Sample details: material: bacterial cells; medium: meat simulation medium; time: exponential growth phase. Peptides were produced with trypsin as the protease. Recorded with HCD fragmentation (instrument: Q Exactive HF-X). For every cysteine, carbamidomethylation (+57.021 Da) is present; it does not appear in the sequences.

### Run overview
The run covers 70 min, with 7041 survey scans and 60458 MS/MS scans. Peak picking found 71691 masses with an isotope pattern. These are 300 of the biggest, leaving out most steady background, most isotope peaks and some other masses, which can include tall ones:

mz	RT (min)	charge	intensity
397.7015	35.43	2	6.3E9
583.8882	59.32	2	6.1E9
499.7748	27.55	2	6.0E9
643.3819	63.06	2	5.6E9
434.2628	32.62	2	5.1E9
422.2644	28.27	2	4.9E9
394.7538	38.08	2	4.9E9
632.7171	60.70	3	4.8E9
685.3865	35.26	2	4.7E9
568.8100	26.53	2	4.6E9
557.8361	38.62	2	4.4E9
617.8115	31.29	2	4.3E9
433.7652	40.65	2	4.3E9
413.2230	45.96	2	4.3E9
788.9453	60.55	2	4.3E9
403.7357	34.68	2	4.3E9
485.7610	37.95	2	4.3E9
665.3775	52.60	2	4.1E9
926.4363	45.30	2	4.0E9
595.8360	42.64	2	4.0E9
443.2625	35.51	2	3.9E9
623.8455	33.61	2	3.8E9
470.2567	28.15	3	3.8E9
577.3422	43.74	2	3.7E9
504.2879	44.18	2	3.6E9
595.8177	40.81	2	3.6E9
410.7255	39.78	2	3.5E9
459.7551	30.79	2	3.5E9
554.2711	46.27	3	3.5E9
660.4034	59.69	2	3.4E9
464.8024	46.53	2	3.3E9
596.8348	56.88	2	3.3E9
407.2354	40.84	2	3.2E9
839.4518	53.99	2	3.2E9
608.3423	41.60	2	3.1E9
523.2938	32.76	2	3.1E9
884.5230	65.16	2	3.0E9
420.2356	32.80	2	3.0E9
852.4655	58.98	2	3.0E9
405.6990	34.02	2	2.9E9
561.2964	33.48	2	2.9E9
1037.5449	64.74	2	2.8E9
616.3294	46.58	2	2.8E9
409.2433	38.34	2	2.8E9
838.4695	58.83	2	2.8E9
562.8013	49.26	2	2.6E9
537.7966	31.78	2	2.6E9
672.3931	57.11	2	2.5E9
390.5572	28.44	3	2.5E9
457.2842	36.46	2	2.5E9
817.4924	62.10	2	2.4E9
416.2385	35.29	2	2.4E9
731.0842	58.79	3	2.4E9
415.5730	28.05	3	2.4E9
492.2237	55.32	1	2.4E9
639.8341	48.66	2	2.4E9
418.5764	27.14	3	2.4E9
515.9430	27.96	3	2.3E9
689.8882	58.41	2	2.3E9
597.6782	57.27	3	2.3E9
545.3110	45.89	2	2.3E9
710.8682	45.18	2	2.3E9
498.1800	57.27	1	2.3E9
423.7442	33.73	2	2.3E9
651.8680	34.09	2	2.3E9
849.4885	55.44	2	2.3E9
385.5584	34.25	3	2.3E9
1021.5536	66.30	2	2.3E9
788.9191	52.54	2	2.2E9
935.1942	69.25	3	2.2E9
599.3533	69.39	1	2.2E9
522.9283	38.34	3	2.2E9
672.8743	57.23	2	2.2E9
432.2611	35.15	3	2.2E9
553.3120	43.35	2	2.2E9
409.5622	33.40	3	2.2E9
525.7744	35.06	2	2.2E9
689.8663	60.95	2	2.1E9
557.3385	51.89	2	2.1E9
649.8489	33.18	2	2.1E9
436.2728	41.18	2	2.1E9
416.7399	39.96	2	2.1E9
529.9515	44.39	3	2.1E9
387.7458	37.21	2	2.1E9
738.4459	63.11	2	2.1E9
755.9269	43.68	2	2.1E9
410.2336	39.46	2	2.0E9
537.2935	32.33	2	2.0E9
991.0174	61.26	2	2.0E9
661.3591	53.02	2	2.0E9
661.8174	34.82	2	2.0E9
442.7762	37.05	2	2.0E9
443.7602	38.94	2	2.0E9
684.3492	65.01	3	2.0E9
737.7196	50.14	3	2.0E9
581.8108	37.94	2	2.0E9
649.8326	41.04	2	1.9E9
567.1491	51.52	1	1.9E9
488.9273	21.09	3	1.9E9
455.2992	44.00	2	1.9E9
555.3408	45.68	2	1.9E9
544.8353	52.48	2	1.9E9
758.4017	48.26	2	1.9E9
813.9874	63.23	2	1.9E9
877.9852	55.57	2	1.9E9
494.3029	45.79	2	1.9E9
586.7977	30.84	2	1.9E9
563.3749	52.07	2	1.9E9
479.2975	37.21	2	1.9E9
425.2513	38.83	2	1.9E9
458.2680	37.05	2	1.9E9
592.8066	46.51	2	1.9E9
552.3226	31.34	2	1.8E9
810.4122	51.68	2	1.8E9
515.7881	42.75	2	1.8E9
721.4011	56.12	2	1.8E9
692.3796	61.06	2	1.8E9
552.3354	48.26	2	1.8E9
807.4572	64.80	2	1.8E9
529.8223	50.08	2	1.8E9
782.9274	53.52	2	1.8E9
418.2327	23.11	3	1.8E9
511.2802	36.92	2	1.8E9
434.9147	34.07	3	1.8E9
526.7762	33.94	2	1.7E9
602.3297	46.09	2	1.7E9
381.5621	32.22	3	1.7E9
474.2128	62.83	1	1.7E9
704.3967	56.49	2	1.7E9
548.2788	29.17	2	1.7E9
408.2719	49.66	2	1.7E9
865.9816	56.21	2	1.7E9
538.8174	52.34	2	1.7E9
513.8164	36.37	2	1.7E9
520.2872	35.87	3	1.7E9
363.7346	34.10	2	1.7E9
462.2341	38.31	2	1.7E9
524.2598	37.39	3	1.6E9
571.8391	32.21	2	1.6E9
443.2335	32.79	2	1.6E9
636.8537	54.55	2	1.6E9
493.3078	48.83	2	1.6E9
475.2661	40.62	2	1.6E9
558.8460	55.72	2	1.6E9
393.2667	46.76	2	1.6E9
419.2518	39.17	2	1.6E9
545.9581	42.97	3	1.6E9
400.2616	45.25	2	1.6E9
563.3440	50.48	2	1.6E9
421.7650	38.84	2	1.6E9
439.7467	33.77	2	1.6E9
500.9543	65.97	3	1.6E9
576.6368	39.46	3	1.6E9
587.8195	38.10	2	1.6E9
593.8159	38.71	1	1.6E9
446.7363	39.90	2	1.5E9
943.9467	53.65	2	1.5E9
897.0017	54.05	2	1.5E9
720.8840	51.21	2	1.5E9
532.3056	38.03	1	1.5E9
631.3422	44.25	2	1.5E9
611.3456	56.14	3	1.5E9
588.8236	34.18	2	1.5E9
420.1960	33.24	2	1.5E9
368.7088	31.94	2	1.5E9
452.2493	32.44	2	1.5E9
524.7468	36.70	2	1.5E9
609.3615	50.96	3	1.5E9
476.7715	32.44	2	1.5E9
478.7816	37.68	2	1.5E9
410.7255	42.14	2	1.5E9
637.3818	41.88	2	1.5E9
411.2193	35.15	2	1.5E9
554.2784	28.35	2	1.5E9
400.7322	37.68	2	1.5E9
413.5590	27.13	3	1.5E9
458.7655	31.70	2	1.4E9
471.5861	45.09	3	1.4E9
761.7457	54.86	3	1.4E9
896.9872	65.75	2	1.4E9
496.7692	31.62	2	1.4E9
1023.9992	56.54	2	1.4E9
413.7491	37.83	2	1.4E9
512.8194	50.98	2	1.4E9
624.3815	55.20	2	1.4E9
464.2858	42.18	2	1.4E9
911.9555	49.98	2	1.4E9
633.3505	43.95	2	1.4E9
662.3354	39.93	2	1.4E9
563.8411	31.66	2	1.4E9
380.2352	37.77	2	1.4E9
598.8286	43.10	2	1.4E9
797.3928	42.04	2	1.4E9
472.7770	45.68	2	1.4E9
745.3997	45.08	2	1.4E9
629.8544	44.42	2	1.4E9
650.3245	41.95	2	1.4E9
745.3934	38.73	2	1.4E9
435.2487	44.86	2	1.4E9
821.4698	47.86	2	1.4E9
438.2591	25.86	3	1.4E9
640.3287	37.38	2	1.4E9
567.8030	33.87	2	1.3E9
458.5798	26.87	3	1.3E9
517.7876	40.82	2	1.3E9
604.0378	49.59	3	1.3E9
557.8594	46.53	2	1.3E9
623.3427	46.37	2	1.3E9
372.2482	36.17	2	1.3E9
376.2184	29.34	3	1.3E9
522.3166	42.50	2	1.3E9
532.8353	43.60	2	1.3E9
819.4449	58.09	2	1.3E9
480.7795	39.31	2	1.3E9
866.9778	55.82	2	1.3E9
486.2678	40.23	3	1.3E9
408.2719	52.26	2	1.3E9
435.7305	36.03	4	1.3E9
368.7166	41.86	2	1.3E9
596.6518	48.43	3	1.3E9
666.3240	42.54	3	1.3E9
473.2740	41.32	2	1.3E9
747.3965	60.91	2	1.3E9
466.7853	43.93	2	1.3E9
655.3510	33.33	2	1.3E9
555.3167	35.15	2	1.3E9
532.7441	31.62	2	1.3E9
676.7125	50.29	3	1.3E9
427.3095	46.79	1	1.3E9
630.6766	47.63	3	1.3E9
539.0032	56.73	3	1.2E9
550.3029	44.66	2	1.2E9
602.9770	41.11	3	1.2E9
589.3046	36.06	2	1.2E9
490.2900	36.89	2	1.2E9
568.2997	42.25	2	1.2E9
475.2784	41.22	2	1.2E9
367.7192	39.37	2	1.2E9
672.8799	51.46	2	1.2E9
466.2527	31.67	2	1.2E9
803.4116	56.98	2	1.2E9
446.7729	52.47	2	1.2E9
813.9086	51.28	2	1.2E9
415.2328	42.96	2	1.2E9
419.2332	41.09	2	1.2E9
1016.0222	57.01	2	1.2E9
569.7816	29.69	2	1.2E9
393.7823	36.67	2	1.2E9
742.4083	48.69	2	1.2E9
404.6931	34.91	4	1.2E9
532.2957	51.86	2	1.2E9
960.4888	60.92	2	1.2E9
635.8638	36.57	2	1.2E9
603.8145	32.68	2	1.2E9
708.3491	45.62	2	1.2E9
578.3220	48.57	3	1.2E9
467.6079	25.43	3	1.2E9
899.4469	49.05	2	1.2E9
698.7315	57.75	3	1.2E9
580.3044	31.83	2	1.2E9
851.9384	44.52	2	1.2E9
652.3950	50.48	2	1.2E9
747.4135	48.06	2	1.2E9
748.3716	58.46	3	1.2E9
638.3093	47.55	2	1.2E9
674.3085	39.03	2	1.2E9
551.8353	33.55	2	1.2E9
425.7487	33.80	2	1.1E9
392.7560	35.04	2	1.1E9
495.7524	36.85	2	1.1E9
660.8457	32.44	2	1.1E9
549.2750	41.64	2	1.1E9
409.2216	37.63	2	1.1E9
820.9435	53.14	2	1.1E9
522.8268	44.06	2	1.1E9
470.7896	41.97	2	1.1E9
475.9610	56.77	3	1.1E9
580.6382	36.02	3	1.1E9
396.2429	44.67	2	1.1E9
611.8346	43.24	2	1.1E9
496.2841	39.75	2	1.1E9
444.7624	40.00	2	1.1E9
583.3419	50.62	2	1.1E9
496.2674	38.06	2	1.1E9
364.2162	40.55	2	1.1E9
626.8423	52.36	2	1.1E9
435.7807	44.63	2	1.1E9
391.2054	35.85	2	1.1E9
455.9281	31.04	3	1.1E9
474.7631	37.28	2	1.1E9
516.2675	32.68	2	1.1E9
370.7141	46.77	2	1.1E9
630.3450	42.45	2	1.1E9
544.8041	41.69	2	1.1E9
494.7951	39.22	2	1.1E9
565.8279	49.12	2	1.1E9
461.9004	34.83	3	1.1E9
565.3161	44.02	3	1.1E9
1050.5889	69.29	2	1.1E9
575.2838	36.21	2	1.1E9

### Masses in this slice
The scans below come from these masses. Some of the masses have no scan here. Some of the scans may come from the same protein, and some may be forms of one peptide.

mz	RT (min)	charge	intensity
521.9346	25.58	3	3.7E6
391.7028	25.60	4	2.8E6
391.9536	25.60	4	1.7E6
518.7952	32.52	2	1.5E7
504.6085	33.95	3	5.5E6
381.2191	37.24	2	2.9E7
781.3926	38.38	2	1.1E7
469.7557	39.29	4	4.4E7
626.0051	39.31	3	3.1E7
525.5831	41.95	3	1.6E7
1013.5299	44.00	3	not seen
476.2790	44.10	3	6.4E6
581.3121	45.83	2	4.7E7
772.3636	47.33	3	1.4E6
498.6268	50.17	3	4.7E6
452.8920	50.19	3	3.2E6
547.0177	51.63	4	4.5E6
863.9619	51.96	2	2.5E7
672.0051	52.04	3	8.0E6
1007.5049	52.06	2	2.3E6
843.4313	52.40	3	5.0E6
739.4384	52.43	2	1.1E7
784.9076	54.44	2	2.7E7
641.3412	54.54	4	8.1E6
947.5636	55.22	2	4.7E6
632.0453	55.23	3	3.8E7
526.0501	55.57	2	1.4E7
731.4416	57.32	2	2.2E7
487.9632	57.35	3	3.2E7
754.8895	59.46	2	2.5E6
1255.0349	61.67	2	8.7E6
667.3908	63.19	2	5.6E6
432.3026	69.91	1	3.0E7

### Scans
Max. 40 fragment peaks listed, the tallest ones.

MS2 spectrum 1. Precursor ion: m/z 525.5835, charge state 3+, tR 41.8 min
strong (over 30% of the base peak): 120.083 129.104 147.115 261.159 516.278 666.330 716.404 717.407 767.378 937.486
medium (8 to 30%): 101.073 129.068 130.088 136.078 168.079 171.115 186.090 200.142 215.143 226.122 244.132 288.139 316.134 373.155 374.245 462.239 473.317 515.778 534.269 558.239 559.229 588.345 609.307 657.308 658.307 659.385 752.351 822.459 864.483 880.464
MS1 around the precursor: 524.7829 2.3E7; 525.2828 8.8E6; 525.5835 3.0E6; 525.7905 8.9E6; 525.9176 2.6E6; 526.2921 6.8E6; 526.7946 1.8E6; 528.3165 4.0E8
Potential peptides:
#1 AGESYPERDFFEK [high]
Source protein: Gamma-glutamyl-gamma-aminobutyrate hydrolase (BTBSAS_10167, A0A1D2KN93)
Marked peaks:
  120.08 immonium F
  147.12 y1
  534.27 y8²⁺
  130.09 y1-NH3
  136.08 immonium Y
  129.07 b2
  101.07 a2
  752.35 y12²⁺

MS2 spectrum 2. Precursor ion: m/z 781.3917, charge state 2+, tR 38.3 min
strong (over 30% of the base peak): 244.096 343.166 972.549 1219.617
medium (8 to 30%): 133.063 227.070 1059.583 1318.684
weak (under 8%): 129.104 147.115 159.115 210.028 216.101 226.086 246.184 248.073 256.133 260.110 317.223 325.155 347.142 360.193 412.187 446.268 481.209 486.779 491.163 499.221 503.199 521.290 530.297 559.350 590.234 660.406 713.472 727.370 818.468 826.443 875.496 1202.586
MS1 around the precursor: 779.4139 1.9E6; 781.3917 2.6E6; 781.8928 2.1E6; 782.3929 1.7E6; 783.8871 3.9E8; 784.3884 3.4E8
Potential peptides:
#1 DQVCSPGGTTIEAVK [very high]
Source protein: Pyrroline-5-carboxylate reductase (proC, A0A1D2LJ51)
Marked peaks:
  244.10 b2
  972.55 y10
  343.17 b3
  1219.62 y12
  1059.58 y11
  1318.68 y13
  227.07 b2-NH3
  260.11 int VC
  486.78 y10²⁺
  446.27 y4
  147.12 y1
  875.50 y9
  503.20 b4
  226.09 b2-H2O
  248.07 int CS
  521.29 y11-H2O²⁺
  317.22 y3
  347.14 int VCS
  818.47 y8
  216.10 a2
  129.10 y1-H2O
  1202.59 y12-NH3
  246.18 y2
  590.23 b5
  325.16 b3-H2O
  559.35 y5
  660.41 y6
  530.30 y11²⁺

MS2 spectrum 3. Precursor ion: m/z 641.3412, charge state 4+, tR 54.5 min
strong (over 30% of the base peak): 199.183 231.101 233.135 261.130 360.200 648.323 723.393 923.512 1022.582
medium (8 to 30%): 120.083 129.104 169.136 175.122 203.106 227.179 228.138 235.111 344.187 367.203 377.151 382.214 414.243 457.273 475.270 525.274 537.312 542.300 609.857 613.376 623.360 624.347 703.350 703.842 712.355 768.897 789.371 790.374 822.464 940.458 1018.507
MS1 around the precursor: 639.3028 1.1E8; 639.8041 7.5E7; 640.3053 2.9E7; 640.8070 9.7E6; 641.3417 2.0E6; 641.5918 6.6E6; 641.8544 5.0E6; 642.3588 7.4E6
Potential peptides: no reliable match

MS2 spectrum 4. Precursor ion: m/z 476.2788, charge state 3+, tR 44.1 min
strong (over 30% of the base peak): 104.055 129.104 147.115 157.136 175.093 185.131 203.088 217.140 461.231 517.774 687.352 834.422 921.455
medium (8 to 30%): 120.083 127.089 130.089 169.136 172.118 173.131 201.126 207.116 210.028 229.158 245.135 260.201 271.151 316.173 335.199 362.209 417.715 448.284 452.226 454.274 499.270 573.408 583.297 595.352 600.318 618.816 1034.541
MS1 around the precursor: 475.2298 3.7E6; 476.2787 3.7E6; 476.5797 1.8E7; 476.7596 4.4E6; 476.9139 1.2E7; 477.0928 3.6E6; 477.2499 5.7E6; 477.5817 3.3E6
Potential peptides:
#1 AIEFHEDVLLIK [very low]
Source protein: DUF2187 domain-containing protein (RAK27_13015, A0AAW9JVF2, Carnobacterium maltaromaticum), if the peptide is right
Marked peaks:
  157.14 a2
  185.13 b2
  461.23 b4
  147.12 y1
  120.08 immonium F
  130.09 y1-NH3
  260.20 y2

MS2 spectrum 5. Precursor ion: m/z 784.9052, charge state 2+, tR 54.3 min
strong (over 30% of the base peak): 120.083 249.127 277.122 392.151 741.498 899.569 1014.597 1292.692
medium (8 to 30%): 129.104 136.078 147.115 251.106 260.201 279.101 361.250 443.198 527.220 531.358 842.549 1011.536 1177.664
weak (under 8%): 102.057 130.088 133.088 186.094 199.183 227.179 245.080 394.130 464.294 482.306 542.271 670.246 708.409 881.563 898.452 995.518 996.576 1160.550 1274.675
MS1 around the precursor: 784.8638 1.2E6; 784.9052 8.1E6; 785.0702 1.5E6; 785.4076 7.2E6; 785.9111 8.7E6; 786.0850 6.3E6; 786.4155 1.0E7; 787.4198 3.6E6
Potential peptides:
#1 FEDYDGTPLGLTIK [very high]
Source protein: Ring-cleaving dioxygenase (CNY62_07685, A0A291BYJ5)
Marked peaks:
  120.08 immonium F
  249.13 a2
  741.50 y7
  392.15 b3
  277.12 b2
  899.57 y9
  1014.60 y10
  1292.69 y12
  361.25 y3
  1177.66 y11
  531.36 y5
  136.08 immonium Y
  251.11 int DY-CO
  147.12 y1
  129.10 y1-H2O
  842.55 y8
  279.10 int DY
  260.20 y2
  394.13 int DYD
  1274.68 y12-H2O
  245.08 int ED
  670.25 b5
  102.06 immonium E
  130.09 y1-NH3
  482.31 int PLGLT
  881.56 y9-H2O

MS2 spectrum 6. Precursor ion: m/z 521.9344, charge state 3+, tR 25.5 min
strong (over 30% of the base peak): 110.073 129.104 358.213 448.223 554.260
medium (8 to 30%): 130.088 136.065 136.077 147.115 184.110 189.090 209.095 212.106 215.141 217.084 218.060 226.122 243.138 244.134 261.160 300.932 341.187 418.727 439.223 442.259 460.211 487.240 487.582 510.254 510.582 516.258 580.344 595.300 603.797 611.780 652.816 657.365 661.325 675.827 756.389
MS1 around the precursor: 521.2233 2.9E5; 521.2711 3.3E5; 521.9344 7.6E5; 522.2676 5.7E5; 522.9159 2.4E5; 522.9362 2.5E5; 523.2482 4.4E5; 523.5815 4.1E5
Potential peptides:
#1 NKDELAHNFHPNK [high]
Source protein: Ring-cleaving dioxygenase (CNY62_07685, A0A291BYJ5)
Marked peaks:
  129.10 y1-H2O
  358.21 y3
  110.07 immonium H
  147.12 y1
  130.09 y1-NH3
  661.33 y11²⁺
  226.12 b2-NH3
  516.26 precursor-NH3³⁺
  756.39 y6
  603.80 b10²⁺
  652.82 y11-NH3²⁺
  244.13 y2-NH3
  595.30 y10-NH3²⁺
  341.19 y3-NH3
  261.16 y2

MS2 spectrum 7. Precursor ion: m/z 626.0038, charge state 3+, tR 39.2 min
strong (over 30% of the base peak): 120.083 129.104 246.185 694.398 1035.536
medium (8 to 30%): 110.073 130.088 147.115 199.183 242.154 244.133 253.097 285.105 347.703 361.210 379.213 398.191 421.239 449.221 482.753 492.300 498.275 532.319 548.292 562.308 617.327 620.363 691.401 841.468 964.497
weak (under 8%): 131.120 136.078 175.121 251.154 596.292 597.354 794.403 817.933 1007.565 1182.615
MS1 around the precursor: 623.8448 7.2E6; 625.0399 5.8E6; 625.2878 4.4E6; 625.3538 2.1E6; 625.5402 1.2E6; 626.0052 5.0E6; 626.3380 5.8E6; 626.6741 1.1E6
Potential peptides:
#1 LQHLQATDGAFPVHDVK [very high]
Source protein: Gamma-glutamyl-gamma-aminobutyrate hydrolase (BTBSAS_10167, A0A1D2KN93)
Marked peaks:
  120.08 immonium F
  694.40 y6
  1035.54 b10
  129.10 y1-H2O
  246.19 y2
  147.12 y1
  449.22 int PVHD
  110.07 immonium H
  347.70 y6²⁺
  498.28 y4
  379.21 b3
  841.47 y7
  548.29 int PVHDV
  964.50 b9
  421.24 y7²⁺
  253.10 int HD
  130.09 y1-NH3
  691.40 b6
  242.15 b2
  620.36 b5
  361.21 y3
  492.30 b4
  482.75 b9²⁺
  251.15 int HL
  817.93 y15²⁺
  1182.62 b11

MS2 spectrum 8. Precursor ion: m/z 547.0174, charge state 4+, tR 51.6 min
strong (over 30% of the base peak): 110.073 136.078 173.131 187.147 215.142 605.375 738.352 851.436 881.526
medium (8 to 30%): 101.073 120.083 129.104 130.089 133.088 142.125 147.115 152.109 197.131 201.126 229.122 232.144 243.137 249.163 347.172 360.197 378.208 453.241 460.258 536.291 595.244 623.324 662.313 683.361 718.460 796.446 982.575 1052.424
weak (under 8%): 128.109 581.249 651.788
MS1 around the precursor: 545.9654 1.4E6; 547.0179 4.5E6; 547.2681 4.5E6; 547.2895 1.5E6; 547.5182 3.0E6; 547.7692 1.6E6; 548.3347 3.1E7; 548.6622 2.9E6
Potential peptides:
#1 TVNQDDREMYHLFFGNAK [high]
Source protein: Ring-cleaving dioxygenase (CNY62_07685, A0A291BYJ5)
Marked peaks:
  173.13 a2
  136.08 immonium Y
  110.07 immonium H
  683.36 y6
  662.31 y16³⁺
  201.13 b2
  129.10 y1-H2O
  796.45 y7
  147.12 y1
  536.29 y5
  101.07 immonium Q
  130.09 y1-NH3
  120.08 immonium F
Apparently also in the isolation window: EILDYLDGR (2+, m/z 547.29): y2 232.14, b2 243.14, y3 347.17, y4 460.26, y5 623.32, y6 738.35, y7 851.44

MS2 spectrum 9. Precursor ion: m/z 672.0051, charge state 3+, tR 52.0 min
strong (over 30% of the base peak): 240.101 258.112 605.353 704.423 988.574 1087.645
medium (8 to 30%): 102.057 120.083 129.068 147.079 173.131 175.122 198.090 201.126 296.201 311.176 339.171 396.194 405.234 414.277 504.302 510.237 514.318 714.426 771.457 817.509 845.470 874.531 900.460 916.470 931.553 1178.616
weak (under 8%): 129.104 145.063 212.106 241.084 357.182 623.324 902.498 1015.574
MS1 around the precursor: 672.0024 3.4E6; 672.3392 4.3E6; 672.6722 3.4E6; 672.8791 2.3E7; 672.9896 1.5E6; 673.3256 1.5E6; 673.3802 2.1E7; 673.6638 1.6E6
Potential peptides:
#1 GSAGSEFTVFEMSGIPNRK [high]
Source protein: Ring-cleaving dioxygenase (CNY62_07685, A0A291BYJ5)
Marked peaks:
  120.08 immonium F
  514.32 y4
  198.09 b3-H2O
  102.06 immonium E
  1178.62 y10
  771.46 y7
  145.06 b2
  129.10 y1-H2O
  902.50 y8
Apparently also in the isolation window: EQVGGGLVTVMVR (2+, m/z 672.88): y1 175.12, b2 258.11, b3 357.18, y3 405.23, y4 504.30, y5 605.35, y6 704.42, y7 817.51, y8 874.53, y9 931.55, y10 988.57, y11 1087.65

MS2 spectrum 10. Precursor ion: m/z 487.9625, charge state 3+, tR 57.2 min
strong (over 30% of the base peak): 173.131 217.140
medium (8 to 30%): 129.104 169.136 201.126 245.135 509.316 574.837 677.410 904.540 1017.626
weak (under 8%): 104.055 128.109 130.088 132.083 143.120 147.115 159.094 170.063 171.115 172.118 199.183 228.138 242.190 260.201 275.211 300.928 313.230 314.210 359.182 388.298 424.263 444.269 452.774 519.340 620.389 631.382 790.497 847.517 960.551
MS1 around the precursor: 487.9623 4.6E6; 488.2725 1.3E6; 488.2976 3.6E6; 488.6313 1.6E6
Potential peptides:
#1 SILMLGGIGTMLKK [very high]
Source protein: Putative NAD-disulfide oxidoreductase (BTBSAS_220014, A0A2X0S4Y5)
Marked peaks:
  173.13 a2
  217.14 int LM-CO
  904.54 y9
  245.14 int LM
  201.13 b2
  1017.63 y10
  677.41 y6
  509.32 y10²⁺
  129.10 y1-H2O
  574.84 y11²⁺
  631.38 y12²⁺
  452.77 y9²⁺
  147.12 y1
  847.52 y8
  314.21 b3
  104.06 immonium M
  275.21 y2
  130.09 y1-NH3
  228.14 int LGG
  790.50 y7
  519.34 y4
  143.12 int LG-CO
  388.30 y3
  620.39 y5
  242.19 int LK
  171.12 int LG
  359.18 int MLGG
  424.26 y8²⁺

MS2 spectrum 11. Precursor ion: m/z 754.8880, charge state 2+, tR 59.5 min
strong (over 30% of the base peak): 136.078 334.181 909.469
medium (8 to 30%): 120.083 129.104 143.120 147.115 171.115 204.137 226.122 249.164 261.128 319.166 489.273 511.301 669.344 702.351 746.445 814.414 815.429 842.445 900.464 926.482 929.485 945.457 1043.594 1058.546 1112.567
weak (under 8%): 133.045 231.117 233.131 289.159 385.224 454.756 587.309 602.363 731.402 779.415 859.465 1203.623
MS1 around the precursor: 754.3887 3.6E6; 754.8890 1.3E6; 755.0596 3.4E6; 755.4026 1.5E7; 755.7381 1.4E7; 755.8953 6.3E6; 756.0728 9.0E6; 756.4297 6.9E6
Potential peptides:
#1 FTSPFSVSNTFFK [high]
Source protein: Putative HTH-type transcriptional regulator (BTBSAS_50115, A0A2X0S591)
Marked peaks:
  120.08 immonium F
  147.12 y1
  842.45 y7
  929.49 y8
  1058.55 y9-H2O
  587.31 y10²⁺
  231.12 b2-H2O

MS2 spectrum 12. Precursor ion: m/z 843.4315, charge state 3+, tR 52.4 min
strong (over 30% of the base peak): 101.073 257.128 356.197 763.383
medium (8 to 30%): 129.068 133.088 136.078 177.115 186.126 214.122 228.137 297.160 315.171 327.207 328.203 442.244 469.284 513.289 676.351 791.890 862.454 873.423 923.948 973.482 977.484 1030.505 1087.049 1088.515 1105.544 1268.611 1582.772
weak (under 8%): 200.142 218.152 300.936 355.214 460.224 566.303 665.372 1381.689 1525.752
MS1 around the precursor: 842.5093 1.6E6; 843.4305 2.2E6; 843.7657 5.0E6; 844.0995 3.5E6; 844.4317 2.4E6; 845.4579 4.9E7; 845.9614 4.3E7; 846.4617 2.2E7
Potential peptides:
#1 GAQVINVTYGGSLYQDVSYASHAK [very high]
Source protein: Gamma-glutamyl-gamma-aminobutyrate hydrolase (BTBSAS_10167, A0A1D2KN93)
Marked peaks:
  257.13 b3
  101.07 a2
  356.20 b4
  763.38 y7
  1268.61 y11
  977.48 y9
  129.07 b2
  136.08 immonium Y
  228.14 int QV
  1105.54 y10
  328.20 a4
  923.95 y17²⁺
  1582.77 y15
  862.45 y8
  873.42 y16²⁺
  442.24 y4
  513.29 y5
  327.21 int VIN
  791.89 y15²⁺
  469.28 b5
  676.35 y6
  214.12 int NV
  297.16 int NVT-H2O
  1030.51 y19²⁺
  1087.05 y20²⁺
  973.48 y18²⁺
  1088.52 y10-NH3
  315.17 int NVT
  186.13 int NV-CO
  355.21 y3
  218.15 y2
  566.30 b6-NH3
  200.14 y2-H2O
  1381.69 y12
  1525.75 y14
  665.37 b7-NH3

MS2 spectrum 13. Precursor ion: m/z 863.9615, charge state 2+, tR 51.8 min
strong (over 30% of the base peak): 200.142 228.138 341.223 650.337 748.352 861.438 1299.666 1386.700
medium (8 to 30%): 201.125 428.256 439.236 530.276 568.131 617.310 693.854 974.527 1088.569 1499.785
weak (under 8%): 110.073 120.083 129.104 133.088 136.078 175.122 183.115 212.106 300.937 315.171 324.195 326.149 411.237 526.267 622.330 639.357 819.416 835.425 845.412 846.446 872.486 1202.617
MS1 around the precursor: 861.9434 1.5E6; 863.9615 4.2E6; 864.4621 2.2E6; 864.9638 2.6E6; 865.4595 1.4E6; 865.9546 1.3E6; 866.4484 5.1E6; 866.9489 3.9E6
Potential peptides:
#1 NIISPNNLIMSGGSGPR [very high]
Source protein: Pyrroline-5-carboxylate reductase (proC, A0A1D2LJ51)
Marked peaks:
  228.14 b2
  200.14 a2
  1299.67 y13
  1386.70 y14
  748.35 y8
  650.34 y13²⁺
  341.22 b3
  861.44 y9
  617.31 y7
  1499.79 y15
  428.26 b4
  693.85 y14²⁺
  201.13 int IS
  530.28 y6
  974.53 y10
  1088.57 y11
  439.24 int PNNL
  326.15 int PNN
  1202.62 y12
  175.12 y1
  183.12 int IS-H2O
  212.11 int PN
  324.20 b3-NH3
  639.36 b6
  622.33 b6-NH3

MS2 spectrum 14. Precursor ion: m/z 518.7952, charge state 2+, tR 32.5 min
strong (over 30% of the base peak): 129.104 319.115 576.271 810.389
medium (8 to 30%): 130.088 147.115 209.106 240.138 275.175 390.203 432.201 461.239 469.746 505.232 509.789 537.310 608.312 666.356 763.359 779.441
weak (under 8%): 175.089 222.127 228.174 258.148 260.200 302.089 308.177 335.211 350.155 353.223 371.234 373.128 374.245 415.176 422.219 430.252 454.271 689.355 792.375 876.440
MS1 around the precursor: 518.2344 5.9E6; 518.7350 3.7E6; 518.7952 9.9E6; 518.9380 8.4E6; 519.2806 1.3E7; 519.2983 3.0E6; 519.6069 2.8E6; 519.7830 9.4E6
Potential peptides:
#1 EKIEYNLK [very high]
Source protein: Ring-cleaving dioxygenase (CNY62_07685, A0A291BYJ5)
Marked peaks:
  129.10 y1-H2O
  240.14 b2-H2O
  779.44 y6
  509.79 precursor-H2O²⁺
  666.36 y5
  147.12 y1
  537.31 y4
  130.09 y1-NH3
  454.27 y7²⁺
  353.22 b3-H2O
  371.23 b3
  260.20 y2
  258.15 b2
  374.25 y3

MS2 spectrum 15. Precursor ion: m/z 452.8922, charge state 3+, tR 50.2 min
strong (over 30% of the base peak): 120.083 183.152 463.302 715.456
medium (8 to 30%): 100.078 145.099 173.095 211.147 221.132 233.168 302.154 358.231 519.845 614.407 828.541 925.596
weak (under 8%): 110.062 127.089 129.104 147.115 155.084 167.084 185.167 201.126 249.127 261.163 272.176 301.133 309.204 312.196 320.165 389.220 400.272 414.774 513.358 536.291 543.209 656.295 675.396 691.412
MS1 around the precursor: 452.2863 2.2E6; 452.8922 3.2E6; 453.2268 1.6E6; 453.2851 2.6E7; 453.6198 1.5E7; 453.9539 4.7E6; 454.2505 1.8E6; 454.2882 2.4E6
Potential peptides:
#1 EMYHLFFGNAK [high]
Source protein: Ring-cleaving dioxygenase (CNY62_07685, A0A291BYJ5)
Marked peaks:
  120.08 immonium F
  201.13 y2-NH3
  389.22 y4
  543.21 b4-H2O
  536.29 y5
  656.30 b5-H2O
  147.12 y1

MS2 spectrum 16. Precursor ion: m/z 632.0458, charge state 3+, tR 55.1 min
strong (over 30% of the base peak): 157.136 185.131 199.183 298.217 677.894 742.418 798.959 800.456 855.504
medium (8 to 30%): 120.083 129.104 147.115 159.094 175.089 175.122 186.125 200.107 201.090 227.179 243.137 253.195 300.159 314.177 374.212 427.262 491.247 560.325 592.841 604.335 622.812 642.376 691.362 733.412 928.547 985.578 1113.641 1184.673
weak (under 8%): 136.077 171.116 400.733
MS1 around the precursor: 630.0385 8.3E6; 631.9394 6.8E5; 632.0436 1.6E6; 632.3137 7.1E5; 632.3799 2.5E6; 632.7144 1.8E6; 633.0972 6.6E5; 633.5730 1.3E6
Potential peptides:
#1 ALLLEAVAQGKPVLGVCR [very high]
Source protein: Gamma-glutamyl-gamma-aminobutyrate hydrolase (BTBSAS_10167, A0A1D2KN93)
Marked peaks:
  800.46 y7
  185.13 b2
  157.14 a2
  742.42 y14²⁺
  798.96 y15²⁺
  298.22 b3
  677.89 y13²⁺
  855.50 y16²⁺
  199.18 int LL-CO
  985.58 y9
  592.84 y11²⁺
  227.18 int LL
  642.38 y12²⁺
  314.18 int LEA
  491.25 y4
  604.34 y5
  1184.67 y11
  427.26 int LLEA
  186.13 int GK
  1113.64 y10
  733.41 y14-H2O²⁺
  243.14 int LE
  175.12 y1
  200.11 int AQ
  300.16 int EAV
  201.09 int EA
  928.55 y8
  400.73 y7²⁺
  171.12 int AV

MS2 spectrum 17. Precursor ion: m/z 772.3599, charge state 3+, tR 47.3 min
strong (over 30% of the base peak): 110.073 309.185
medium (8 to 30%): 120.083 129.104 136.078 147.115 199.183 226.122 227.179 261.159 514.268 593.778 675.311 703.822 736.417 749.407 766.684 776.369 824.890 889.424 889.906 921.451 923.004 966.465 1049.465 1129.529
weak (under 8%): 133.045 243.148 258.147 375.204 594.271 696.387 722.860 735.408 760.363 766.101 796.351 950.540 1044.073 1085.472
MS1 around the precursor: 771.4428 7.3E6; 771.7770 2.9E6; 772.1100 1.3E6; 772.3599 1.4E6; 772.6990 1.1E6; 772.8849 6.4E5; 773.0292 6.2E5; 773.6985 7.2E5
Potential peptides:
#1 RLEDFDICHYGIEEYNNK [very high]
Source protein: Ring-cleaving dioxygenase (CNY62_07685, A0A291BYJ5)
Marked peaks:
  110.07 immonium H
  129.10 y1-H2O
  776.37 b6
  966.47 y8
  120.08 immonium F
  593.78 b9²⁺
  1129.53 y9
  703.82 b11²⁺
  147.12 y1
  136.08 immonium Y
  675.31 b10²⁺
  514.27 b4
  766.68 precursor-NH3³⁺
  261.16 y2
  824.89 b13²⁺
  375.20 y3
  760.36 b12²⁺
  133.05 immonium C(cam)
  796.35 y6
  243.15 y2-H2O

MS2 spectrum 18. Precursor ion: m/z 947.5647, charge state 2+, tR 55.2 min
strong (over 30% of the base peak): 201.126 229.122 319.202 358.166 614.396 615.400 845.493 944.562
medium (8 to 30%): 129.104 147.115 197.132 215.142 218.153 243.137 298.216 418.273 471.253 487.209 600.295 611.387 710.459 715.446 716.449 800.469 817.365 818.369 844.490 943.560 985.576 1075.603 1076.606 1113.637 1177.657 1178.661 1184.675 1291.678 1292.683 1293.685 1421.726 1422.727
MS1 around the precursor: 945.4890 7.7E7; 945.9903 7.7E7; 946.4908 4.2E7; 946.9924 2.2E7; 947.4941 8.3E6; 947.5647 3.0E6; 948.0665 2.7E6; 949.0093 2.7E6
The same neutral mass as scan 16, in a different charge state and at about the same time. Recurring here: scan 16's b3, y9, y10 and y11.
Potential peptides:
#1 ALLLEAVAQGKPVLGVCR [high]
Source protein: Gamma-glutamyl-gamma-aminobutyrate hydrolase (BTBSAS_10167, A0A1D2KN93)
Marked peaks:
  1184.68 y11
  985.58 y9
  298.22 b3
  611.39 b6
  1113.64 y10
  710.46 b7

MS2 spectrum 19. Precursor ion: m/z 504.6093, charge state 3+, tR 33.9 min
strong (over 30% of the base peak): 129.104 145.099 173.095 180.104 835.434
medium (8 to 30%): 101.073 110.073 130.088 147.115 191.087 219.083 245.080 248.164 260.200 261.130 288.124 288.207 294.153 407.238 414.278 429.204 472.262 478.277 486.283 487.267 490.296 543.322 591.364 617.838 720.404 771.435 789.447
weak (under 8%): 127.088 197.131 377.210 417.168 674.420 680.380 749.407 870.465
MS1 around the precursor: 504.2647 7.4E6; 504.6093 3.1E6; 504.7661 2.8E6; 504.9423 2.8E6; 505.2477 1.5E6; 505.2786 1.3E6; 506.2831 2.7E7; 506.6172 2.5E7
Potential peptides:
#1 LM[+15.9949]QTTQLHPGELK [high]
Source protein: Pyrroline-5-carboxylate reductase (proC, A0A1D2LJ51)
Marked peaks:
  129.10 y1-H2O
  543.32 y5
  110.07 immonium H
  147.12 y1
  101.07 immonium Q
  130.09 y1-NH3
  260.20 y2
  261.13 b2
  617.84 y11-NH3²⁺
  197.13 b2-CH4SO
  680.38 y6
Apparently also in the isolation window: M[+15.9949]ADAIIETK (2+, m/z 504.26): b2 219.08, y2 248.16, y3 377.21, y4 490.30, y6 674.42, y7 789.45

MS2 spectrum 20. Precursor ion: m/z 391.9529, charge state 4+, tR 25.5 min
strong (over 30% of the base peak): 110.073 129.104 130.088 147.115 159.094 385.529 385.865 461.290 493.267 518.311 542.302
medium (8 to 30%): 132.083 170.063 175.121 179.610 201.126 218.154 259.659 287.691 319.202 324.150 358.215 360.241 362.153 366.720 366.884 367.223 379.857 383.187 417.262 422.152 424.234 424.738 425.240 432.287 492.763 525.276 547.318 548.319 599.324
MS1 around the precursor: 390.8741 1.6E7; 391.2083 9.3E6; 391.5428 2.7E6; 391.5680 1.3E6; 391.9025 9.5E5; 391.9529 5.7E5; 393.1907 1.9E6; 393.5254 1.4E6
Potential peptides: unassigned

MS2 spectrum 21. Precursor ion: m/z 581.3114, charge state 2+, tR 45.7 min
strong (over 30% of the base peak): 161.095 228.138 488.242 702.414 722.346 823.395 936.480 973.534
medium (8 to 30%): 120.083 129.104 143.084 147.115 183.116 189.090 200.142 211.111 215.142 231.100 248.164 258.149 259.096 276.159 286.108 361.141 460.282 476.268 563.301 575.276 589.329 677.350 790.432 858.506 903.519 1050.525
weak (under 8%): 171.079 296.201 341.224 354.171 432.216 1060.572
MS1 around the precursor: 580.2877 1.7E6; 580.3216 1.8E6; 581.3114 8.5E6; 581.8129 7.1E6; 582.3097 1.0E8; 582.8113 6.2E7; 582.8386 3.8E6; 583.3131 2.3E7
Potential peptides:
#1 TSDGVIEALEK [very high]
Source protein: Gamma-glutamyl-gamma-aminobutyrate hydrolase (BTBSAS_10167, A0A1D2KN93)
Marked peaks:
  702.41 y6
  161.10 a2
  973.53 y9
  189.09 b2
  276.16 y2
  858.51 y8
  589.33 y5
  129.10 y1-H2O
  258.15 y2-H2O
  460.28 y4
  286.11 b3-H2O
  147.12 y1
  361.14 b4
  1060.57 y10
  171.08 b2-H2O
Apparently also in the isolation window: INITFSPDEK (2+, m/z 582.31): b2 228.14, b3 341.22, y4 488.24, y5 575.28, y6 722.35, y7 823.40, y8 936.48, y9 1050.53

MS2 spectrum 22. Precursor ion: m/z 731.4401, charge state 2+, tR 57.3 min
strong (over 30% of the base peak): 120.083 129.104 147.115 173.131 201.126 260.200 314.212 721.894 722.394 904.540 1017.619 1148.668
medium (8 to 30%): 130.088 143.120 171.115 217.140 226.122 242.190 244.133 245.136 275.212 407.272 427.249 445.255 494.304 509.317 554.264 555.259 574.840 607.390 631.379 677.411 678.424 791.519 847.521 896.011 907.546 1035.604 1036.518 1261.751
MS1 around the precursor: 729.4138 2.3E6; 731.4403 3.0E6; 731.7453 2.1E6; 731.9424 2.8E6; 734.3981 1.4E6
Same neutral mass as scan 10, in a different charge state and at about the same time. The peaks in common include scan 10's y2, y6, y8, y9, y10, y10²⁺, y11²⁺ and y12²⁺.
Potential peptides:
#1 SILMLGGIGTMLKK [very high]
Source protein: Putative NAD-disulfide oxidoreductase (BTBSAS_220014, A0A2X0S4Y5)
Marked peaks:
  314.21 b3
  904.54 y9
  129.10 y1-H2O
  201.13 b2
  147.12 y1
  173.13 a2
  1017.62 y10
  1148.67 y11
  130.09 y1-NH3
  445.26 b4
  631.38 y12²⁺
  245.14 int LM
  217.14 int LM-CO
  677.41 y6
  847.52 y8
  1261.75 y12
  574.84 y11²⁺
  509.32 y10²⁺
  275.21 y2
  171.12 int LG
  143.12 int LG-CO
  242.19 int LK

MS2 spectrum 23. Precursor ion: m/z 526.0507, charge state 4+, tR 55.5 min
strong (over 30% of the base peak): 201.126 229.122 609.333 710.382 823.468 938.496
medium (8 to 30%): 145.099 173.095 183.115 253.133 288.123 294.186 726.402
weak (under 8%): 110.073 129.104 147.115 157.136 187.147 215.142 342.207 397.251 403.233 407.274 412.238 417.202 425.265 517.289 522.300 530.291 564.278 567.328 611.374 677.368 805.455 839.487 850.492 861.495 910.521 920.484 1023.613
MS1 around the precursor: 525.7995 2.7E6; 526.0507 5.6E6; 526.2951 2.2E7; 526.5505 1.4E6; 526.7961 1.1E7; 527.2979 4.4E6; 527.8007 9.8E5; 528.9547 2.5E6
Potential peptides:
#1 TADIPIEHSILAIDSVHLR with an M+1 precursor [high]
Source protein: Ring-cleaving dioxygenase (CNY62_07685, A0A291BYJ5)
Marked peaks:
  145.10 a2
  288.12 b3
  726.40 y6
  173.10 b2
  567.33 y15³⁺
  850.49 y15²⁺
  910.52 y8
  425.27 y3
  611.37 y5
  839.49 y7
  110.07 immonium H
  530.29 b10-H2O²⁺
  1023.61 y9

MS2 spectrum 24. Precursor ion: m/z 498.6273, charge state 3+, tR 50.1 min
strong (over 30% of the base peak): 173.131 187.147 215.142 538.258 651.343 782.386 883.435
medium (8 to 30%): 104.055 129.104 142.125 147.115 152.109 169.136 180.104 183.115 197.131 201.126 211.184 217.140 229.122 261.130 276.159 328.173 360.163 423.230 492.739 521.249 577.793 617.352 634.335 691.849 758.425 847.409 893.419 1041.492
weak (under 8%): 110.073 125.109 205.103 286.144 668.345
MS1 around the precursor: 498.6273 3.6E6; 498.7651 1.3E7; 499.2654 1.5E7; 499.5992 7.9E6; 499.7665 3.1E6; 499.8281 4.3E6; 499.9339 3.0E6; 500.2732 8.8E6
Potential peptides:
#1 SILM[+15.9949]LGGIGTM[+15.9949]LKK [low]
Source protein: Putative NAD-disulfide oxidoreductase (BTBSAS_220014, A0A2X0S4Y5), if the peptide is right
Marked peaks:
  173.13 a2
  201.13 b2
  104.06 immonium M
  147.12 y1
  183.12 b2-H2O

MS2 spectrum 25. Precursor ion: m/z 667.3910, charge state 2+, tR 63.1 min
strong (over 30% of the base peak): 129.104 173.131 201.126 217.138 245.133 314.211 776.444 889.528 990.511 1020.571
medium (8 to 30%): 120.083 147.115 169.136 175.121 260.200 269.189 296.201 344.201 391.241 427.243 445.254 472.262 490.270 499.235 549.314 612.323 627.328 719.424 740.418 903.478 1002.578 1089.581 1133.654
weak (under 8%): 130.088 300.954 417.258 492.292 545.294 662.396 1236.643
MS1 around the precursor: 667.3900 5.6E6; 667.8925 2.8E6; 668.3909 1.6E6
Compared with scan 22, this peptide measures about 128.10 Da lighter. Recurring here: that scan's b2, b3, b4 and y1. Moved by the same mass: scan 22's y6 to 549.31 (y5 here), y8 to 719.42 (y7 here), y9 to 776.44 (y8 here), y10 to 889.53 (y9 here), y11 to 1020.57 (y10 here).
Potential peptides:
#1 SILMLGGIGTMLK [very high]
Source protein: Putative NAD-disulfide oxidoreductase (BTBSAS_220014, A0A2X0S4Y5)
Marked peaks:
  776.44 y8
  201.13 b2
  173.13 a2
  314.21 b3
  245.13 int LM
  217.14 int LM-CO
  889.53 y9
  1020.57 y10
  129.10 y1-H2O
  1133.65 y11
  549.31 y5
  719.42 y7
  445.25 b4
  427.24 b4-H2O
  147.12 y1
  391.24 y3
  260.20 y2
  296.20 b3-H2O
  492.29 y4
  417.26 a4
  662.40 y6
  130.09 y1-NH3

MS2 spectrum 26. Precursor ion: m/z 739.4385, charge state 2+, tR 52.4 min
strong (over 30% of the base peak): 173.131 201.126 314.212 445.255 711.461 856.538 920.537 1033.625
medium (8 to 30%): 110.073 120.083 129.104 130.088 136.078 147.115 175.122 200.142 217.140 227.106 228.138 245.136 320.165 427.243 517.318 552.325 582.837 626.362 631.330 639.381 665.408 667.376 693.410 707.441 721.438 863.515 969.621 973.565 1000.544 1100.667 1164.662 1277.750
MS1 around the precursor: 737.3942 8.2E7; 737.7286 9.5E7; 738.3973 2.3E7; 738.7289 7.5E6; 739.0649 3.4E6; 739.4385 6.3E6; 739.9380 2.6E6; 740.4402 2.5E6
Compared with scan 10, the neutral mass is about 16.00 Da heavier. Shared peaks include that scan's b2, b3 and y1. Shifted by that mass, divided by the ion's charge: scan 10's y6 to 693.41, y8 to 863.52, y9 to 920.54, y10 to 1033.63, y10²⁺ to 517.32.
Potential peptides:
#1 SILMLGGIGTM[+15.9949]LKK [high]
Source protein: Putative NAD-disulfide oxidoreductase (BTBSAS_220014, A0A2X0S4Y5)
Marked peaks:
  314.21 b3
  920.54 y9
  201.13 b2
  173.13 a2
  1033.63 y10
  445.26 b4
  856.54 y9-CH4SO
  639.38 y12²⁺
  1164.66 y11
  245.14 int LM
  147.12 y1
  693.41 y6
  217.14 int LM-CO
  863.52 y8
  707.44 precursor-CH4SO²⁺
  969.62 y10-CH4SO
  228.14 int LGG
  129.10 y1-H2O
  582.84 y11²⁺
  427.24 b4-H2O
  517.32 y10²⁺
  1277.75 y12
  130.09 y1-NH3
  1100.67 y11-CH4SO

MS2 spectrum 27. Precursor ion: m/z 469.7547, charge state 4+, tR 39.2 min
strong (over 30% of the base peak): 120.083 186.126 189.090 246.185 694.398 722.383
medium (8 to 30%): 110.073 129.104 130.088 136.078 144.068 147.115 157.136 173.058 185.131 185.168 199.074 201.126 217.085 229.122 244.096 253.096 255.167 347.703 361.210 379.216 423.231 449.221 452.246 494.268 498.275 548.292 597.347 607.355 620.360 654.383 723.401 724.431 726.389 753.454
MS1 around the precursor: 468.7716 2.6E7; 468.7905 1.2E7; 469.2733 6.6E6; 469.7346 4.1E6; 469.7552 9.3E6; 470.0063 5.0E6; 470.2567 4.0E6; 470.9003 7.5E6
Same neutral mass as scan 7, at another charge and at about the same time. The peaks in common include that scan's b3, b5, y1, y2, y3, y4, y6 and y6²⁺.
Potential peptides:
#1 LQHLQATDGAFPVHDVK [very high]
Source protein: Gamma-glutamyl-gamma-aminobutyrate hydrolase (BTBSAS_10167, A0A1D2KN93)
Marked peaks:
  120.08 immonium F
  694.40 y6
  246.19 y2
  129.10 y1-H2O
  147.12 y1
  597.35 y5
  449.22 int PVHD
  498.28 y4
  379.22 b3
  244.10 int DGA
  347.70 y6²⁺
  110.07 immonium H
  253.10 int HD
  130.09 y1-NH3
  548.29 int PVHDV
  173.06 int DG
  620.36 b5
  361.21 y3
Apparently also in the isolation window: DTDLAFEK (2+, m/z 469.73): b2 217.09, y3 423.23, y4 494.27, y5 607.36, y6 722.38

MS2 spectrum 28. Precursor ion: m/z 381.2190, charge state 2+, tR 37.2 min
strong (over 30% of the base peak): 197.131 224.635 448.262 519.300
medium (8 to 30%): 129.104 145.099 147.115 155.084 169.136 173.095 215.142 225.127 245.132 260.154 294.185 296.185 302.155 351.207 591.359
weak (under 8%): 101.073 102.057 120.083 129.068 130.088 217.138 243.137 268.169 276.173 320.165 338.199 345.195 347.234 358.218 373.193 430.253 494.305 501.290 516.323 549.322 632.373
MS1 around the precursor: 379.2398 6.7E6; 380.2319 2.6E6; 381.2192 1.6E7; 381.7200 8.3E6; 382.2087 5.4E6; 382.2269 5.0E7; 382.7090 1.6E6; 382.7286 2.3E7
Potential peptides:
#1 ELAPGFK [very high]
Source protein: Gamma-glutamyl-gamma-aminobutyrate hydrolase (BTBSAS_10167, A0A1D2KN93)
Marked peaks:
  448.26 y4
  224.64 y4²⁺
  519.30 y5
  215.14 a2
  351.21 y3
  294.19 y2
  147.12 y1
  225.13 b2-H2O
  129.10 y1-H2O
  155.08 int PG
  302.16 int PGF
  260.15 y5²⁺
  120.08 immonium F
  243.14 b2
  130.09 y1-NH3
  373.19 int APGF
  102.06 a1
  276.17 y2-H2O
  430.25 y4-H2O

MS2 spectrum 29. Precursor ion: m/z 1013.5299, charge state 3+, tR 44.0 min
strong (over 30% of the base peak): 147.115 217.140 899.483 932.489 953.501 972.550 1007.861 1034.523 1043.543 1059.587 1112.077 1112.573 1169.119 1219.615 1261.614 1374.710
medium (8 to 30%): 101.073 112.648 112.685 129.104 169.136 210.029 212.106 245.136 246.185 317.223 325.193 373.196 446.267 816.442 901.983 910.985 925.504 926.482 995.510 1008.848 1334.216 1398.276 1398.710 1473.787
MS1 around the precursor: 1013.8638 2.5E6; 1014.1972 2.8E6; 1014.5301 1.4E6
Relative to scan 2, the neutral mass is about 1476.80 Da heavier. Shared peaks include scan 2's y1, y2, y3, y4, y10, y11 and y12.
Potential peptides:
#1 LMQTTQLHPGELKDQVCSPGGTTIEAVK [high]
Source protein: Pyrroline-5-carboxylate reductase (proC, A0A1D2LJ51)
Marked peaks:
  972.55 y10
  1043.54 y20²⁺
  1219.62 y12
  953.50 b8
  1112.57 y21²⁺ isotope
  1059.59 y11
  1007.86 precursor-NH3³⁺
  217.14 a2
  1112.08 y21²⁺
  147.12 y1
  373.20 b3
  317.22 y3
  129.10 y1-H2O
  816.44 b7
  245.14 b2
  901.98 y17²⁺
  446.27 y4
  246.19 y2
  925.50 a8
  101.07 immonium Q
  212.11 int PGG

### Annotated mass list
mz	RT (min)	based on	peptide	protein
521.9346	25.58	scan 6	NKDELAHNFHPNK	Ring-cleaving dioxygenase (A0A291BYJ5)
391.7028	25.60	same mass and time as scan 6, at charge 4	NKDELAHNFHPNK	Ring-cleaving dioxygenase (A0A291BYJ5)
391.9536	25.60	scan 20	unknown	-
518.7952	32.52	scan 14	EKIEYNLK	Ring-cleaving dioxygenase (A0A291BYJ5)
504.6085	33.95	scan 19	LM[+15.9949]QTTQLHPGELK	proC
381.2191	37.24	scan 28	ELAPGFK	Gamma-glutamyl-gamma-aminobutyrate hydrolase (A0A1D2KN93)
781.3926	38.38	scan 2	DQVCSPGGTTIEAVK	proC
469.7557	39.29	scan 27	LQHLQATDGAFPVHDVK	Gamma-glutamyl-gamma-aminobutyrate hydrolase (A0A1D2KN93)
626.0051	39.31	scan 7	LQHLQATDGAFPVHDVK	Gamma-glutamyl-gamma-aminobutyrate hydrolase (A0A1D2KN93)
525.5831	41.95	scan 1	AGESYPERDFFEK	Gamma-glutamyl-gamma-aminobutyrate hydrolase (A0A1D2KN93)
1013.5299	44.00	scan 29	LMQTTQLHPGELKDQVCSPGGTTIEAVK	proC
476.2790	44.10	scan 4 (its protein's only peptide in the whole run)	AIEFHEDVLLIK (only a guess)	DUF2187 domain-containing protein (A0AAW9JVF2), if the peptide is right (rests on one peptide)
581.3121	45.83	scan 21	TSDGVIEALEK	Gamma-glutamyl-gamma-aminobutyrate hydrolase (A0A1D2KN93)
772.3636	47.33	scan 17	RLEDFDICHYGIEEYNNK	Ring-cleaving dioxygenase (A0A291BYJ5)
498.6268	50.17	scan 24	SILM[+15.9949]LGGIGTM[+15.9949]LKK (uncertain)	Putative NAD-disulfide oxidoreductase (A0A2X0S4Y5), if the peptide is right
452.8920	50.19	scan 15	EMYHLFFGNAK	Ring-cleaving dioxygenase (A0A291BYJ5)
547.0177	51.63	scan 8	TVNQDDREMYHLFFGNAK	Ring-cleaving dioxygenase (A0A291BYJ5)
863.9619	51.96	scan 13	NIISPNNLIMSGGSGPR	proC
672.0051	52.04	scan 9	GSAGSEFTVFEMSGIPNRK	Ring-cleaving dioxygenase (A0A291BYJ5)
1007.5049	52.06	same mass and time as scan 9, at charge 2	GSAGSEFTVFEMSGIPNRK	Ring-cleaving dioxygenase (A0A291BYJ5)
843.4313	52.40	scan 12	GAQVINVTYGGSLYQDVSYASHAK	Gamma-glutamyl-gamma-aminobutyrate hydrolase (A0A1D2KN93)
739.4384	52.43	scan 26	SILMLGGIGTM[+15.9949]LKK	Putative NAD-disulfide oxidoreductase (A0A2X0S4Y5)
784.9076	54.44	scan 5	FEDYDGTPLGLTIK	Ring-cleaving dioxygenase (A0A291BYJ5)
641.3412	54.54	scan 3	unknown	-
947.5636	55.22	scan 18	ALLLEAVAQGKPVLGVCR	Gamma-glutamyl-gamma-aminobutyrate hydrolase (A0A1D2KN93)
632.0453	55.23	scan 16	ALLLEAVAQGKPVLGVCR	Gamma-glutamyl-gamma-aminobutyrate hydrolase (A0A1D2KN93)
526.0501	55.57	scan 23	TADIPIEHSILAIDSVHLR with an M+1 precursor	Ring-cleaving dioxygenase (A0A291BYJ5)
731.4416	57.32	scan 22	SILMLGGIGTMLKK	Putative NAD-disulfide oxidoreductase (A0A2X0S4Y5)
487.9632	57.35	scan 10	SILMLGGIGTMLKK	Putative NAD-disulfide oxidoreductase (A0A2X0S4Y5)
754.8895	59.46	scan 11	FTSPFSVSNTFFK	Putative HTH-type transcriptional regulator (A0A2X0S591)
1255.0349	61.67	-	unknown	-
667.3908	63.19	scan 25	SILMLGGIGTMLK	Putative NAD-disulfide oxidoreductase (A0A2X0S4Y5)
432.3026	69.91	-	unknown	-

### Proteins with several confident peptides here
- Scans 1, 7, 12, 16, 18, 21, 27 and 28: 6 peptides of Gamma-glutamyl-gamma-aminobutyrate hydrolase (BTBSAS_10167, A0A1D2KN93). These scans cover residues 84-155, 183-189 and 194-204 of its 240 residues.
- Scans 2, 13, 19 and 29: 4 peptides of Pyrroline-5-carboxylate reductase (proC, A0A1D2LJ51). These scans cover residues 24-40 and 214-241 of its 265 residues.
- Scans 5, 6, 8, 9, 14, 15, 17 and 23: 8 peptides of Ring-cleaving dioxygenase (CNY62_07685, A0A291BYJ5). These scans cover residues 37-73, 98-115, 120-165 and 312-319 of its 319 residues.
- Scans 10, 22, 25 and 26: 2 peptides of Putative NAD-disulfide oxidoreductase (BTBSAS_220014, A0A2X0S4Y5). These scans cover residues 380-393 of its 400 residues. Scan 24 may belong here too.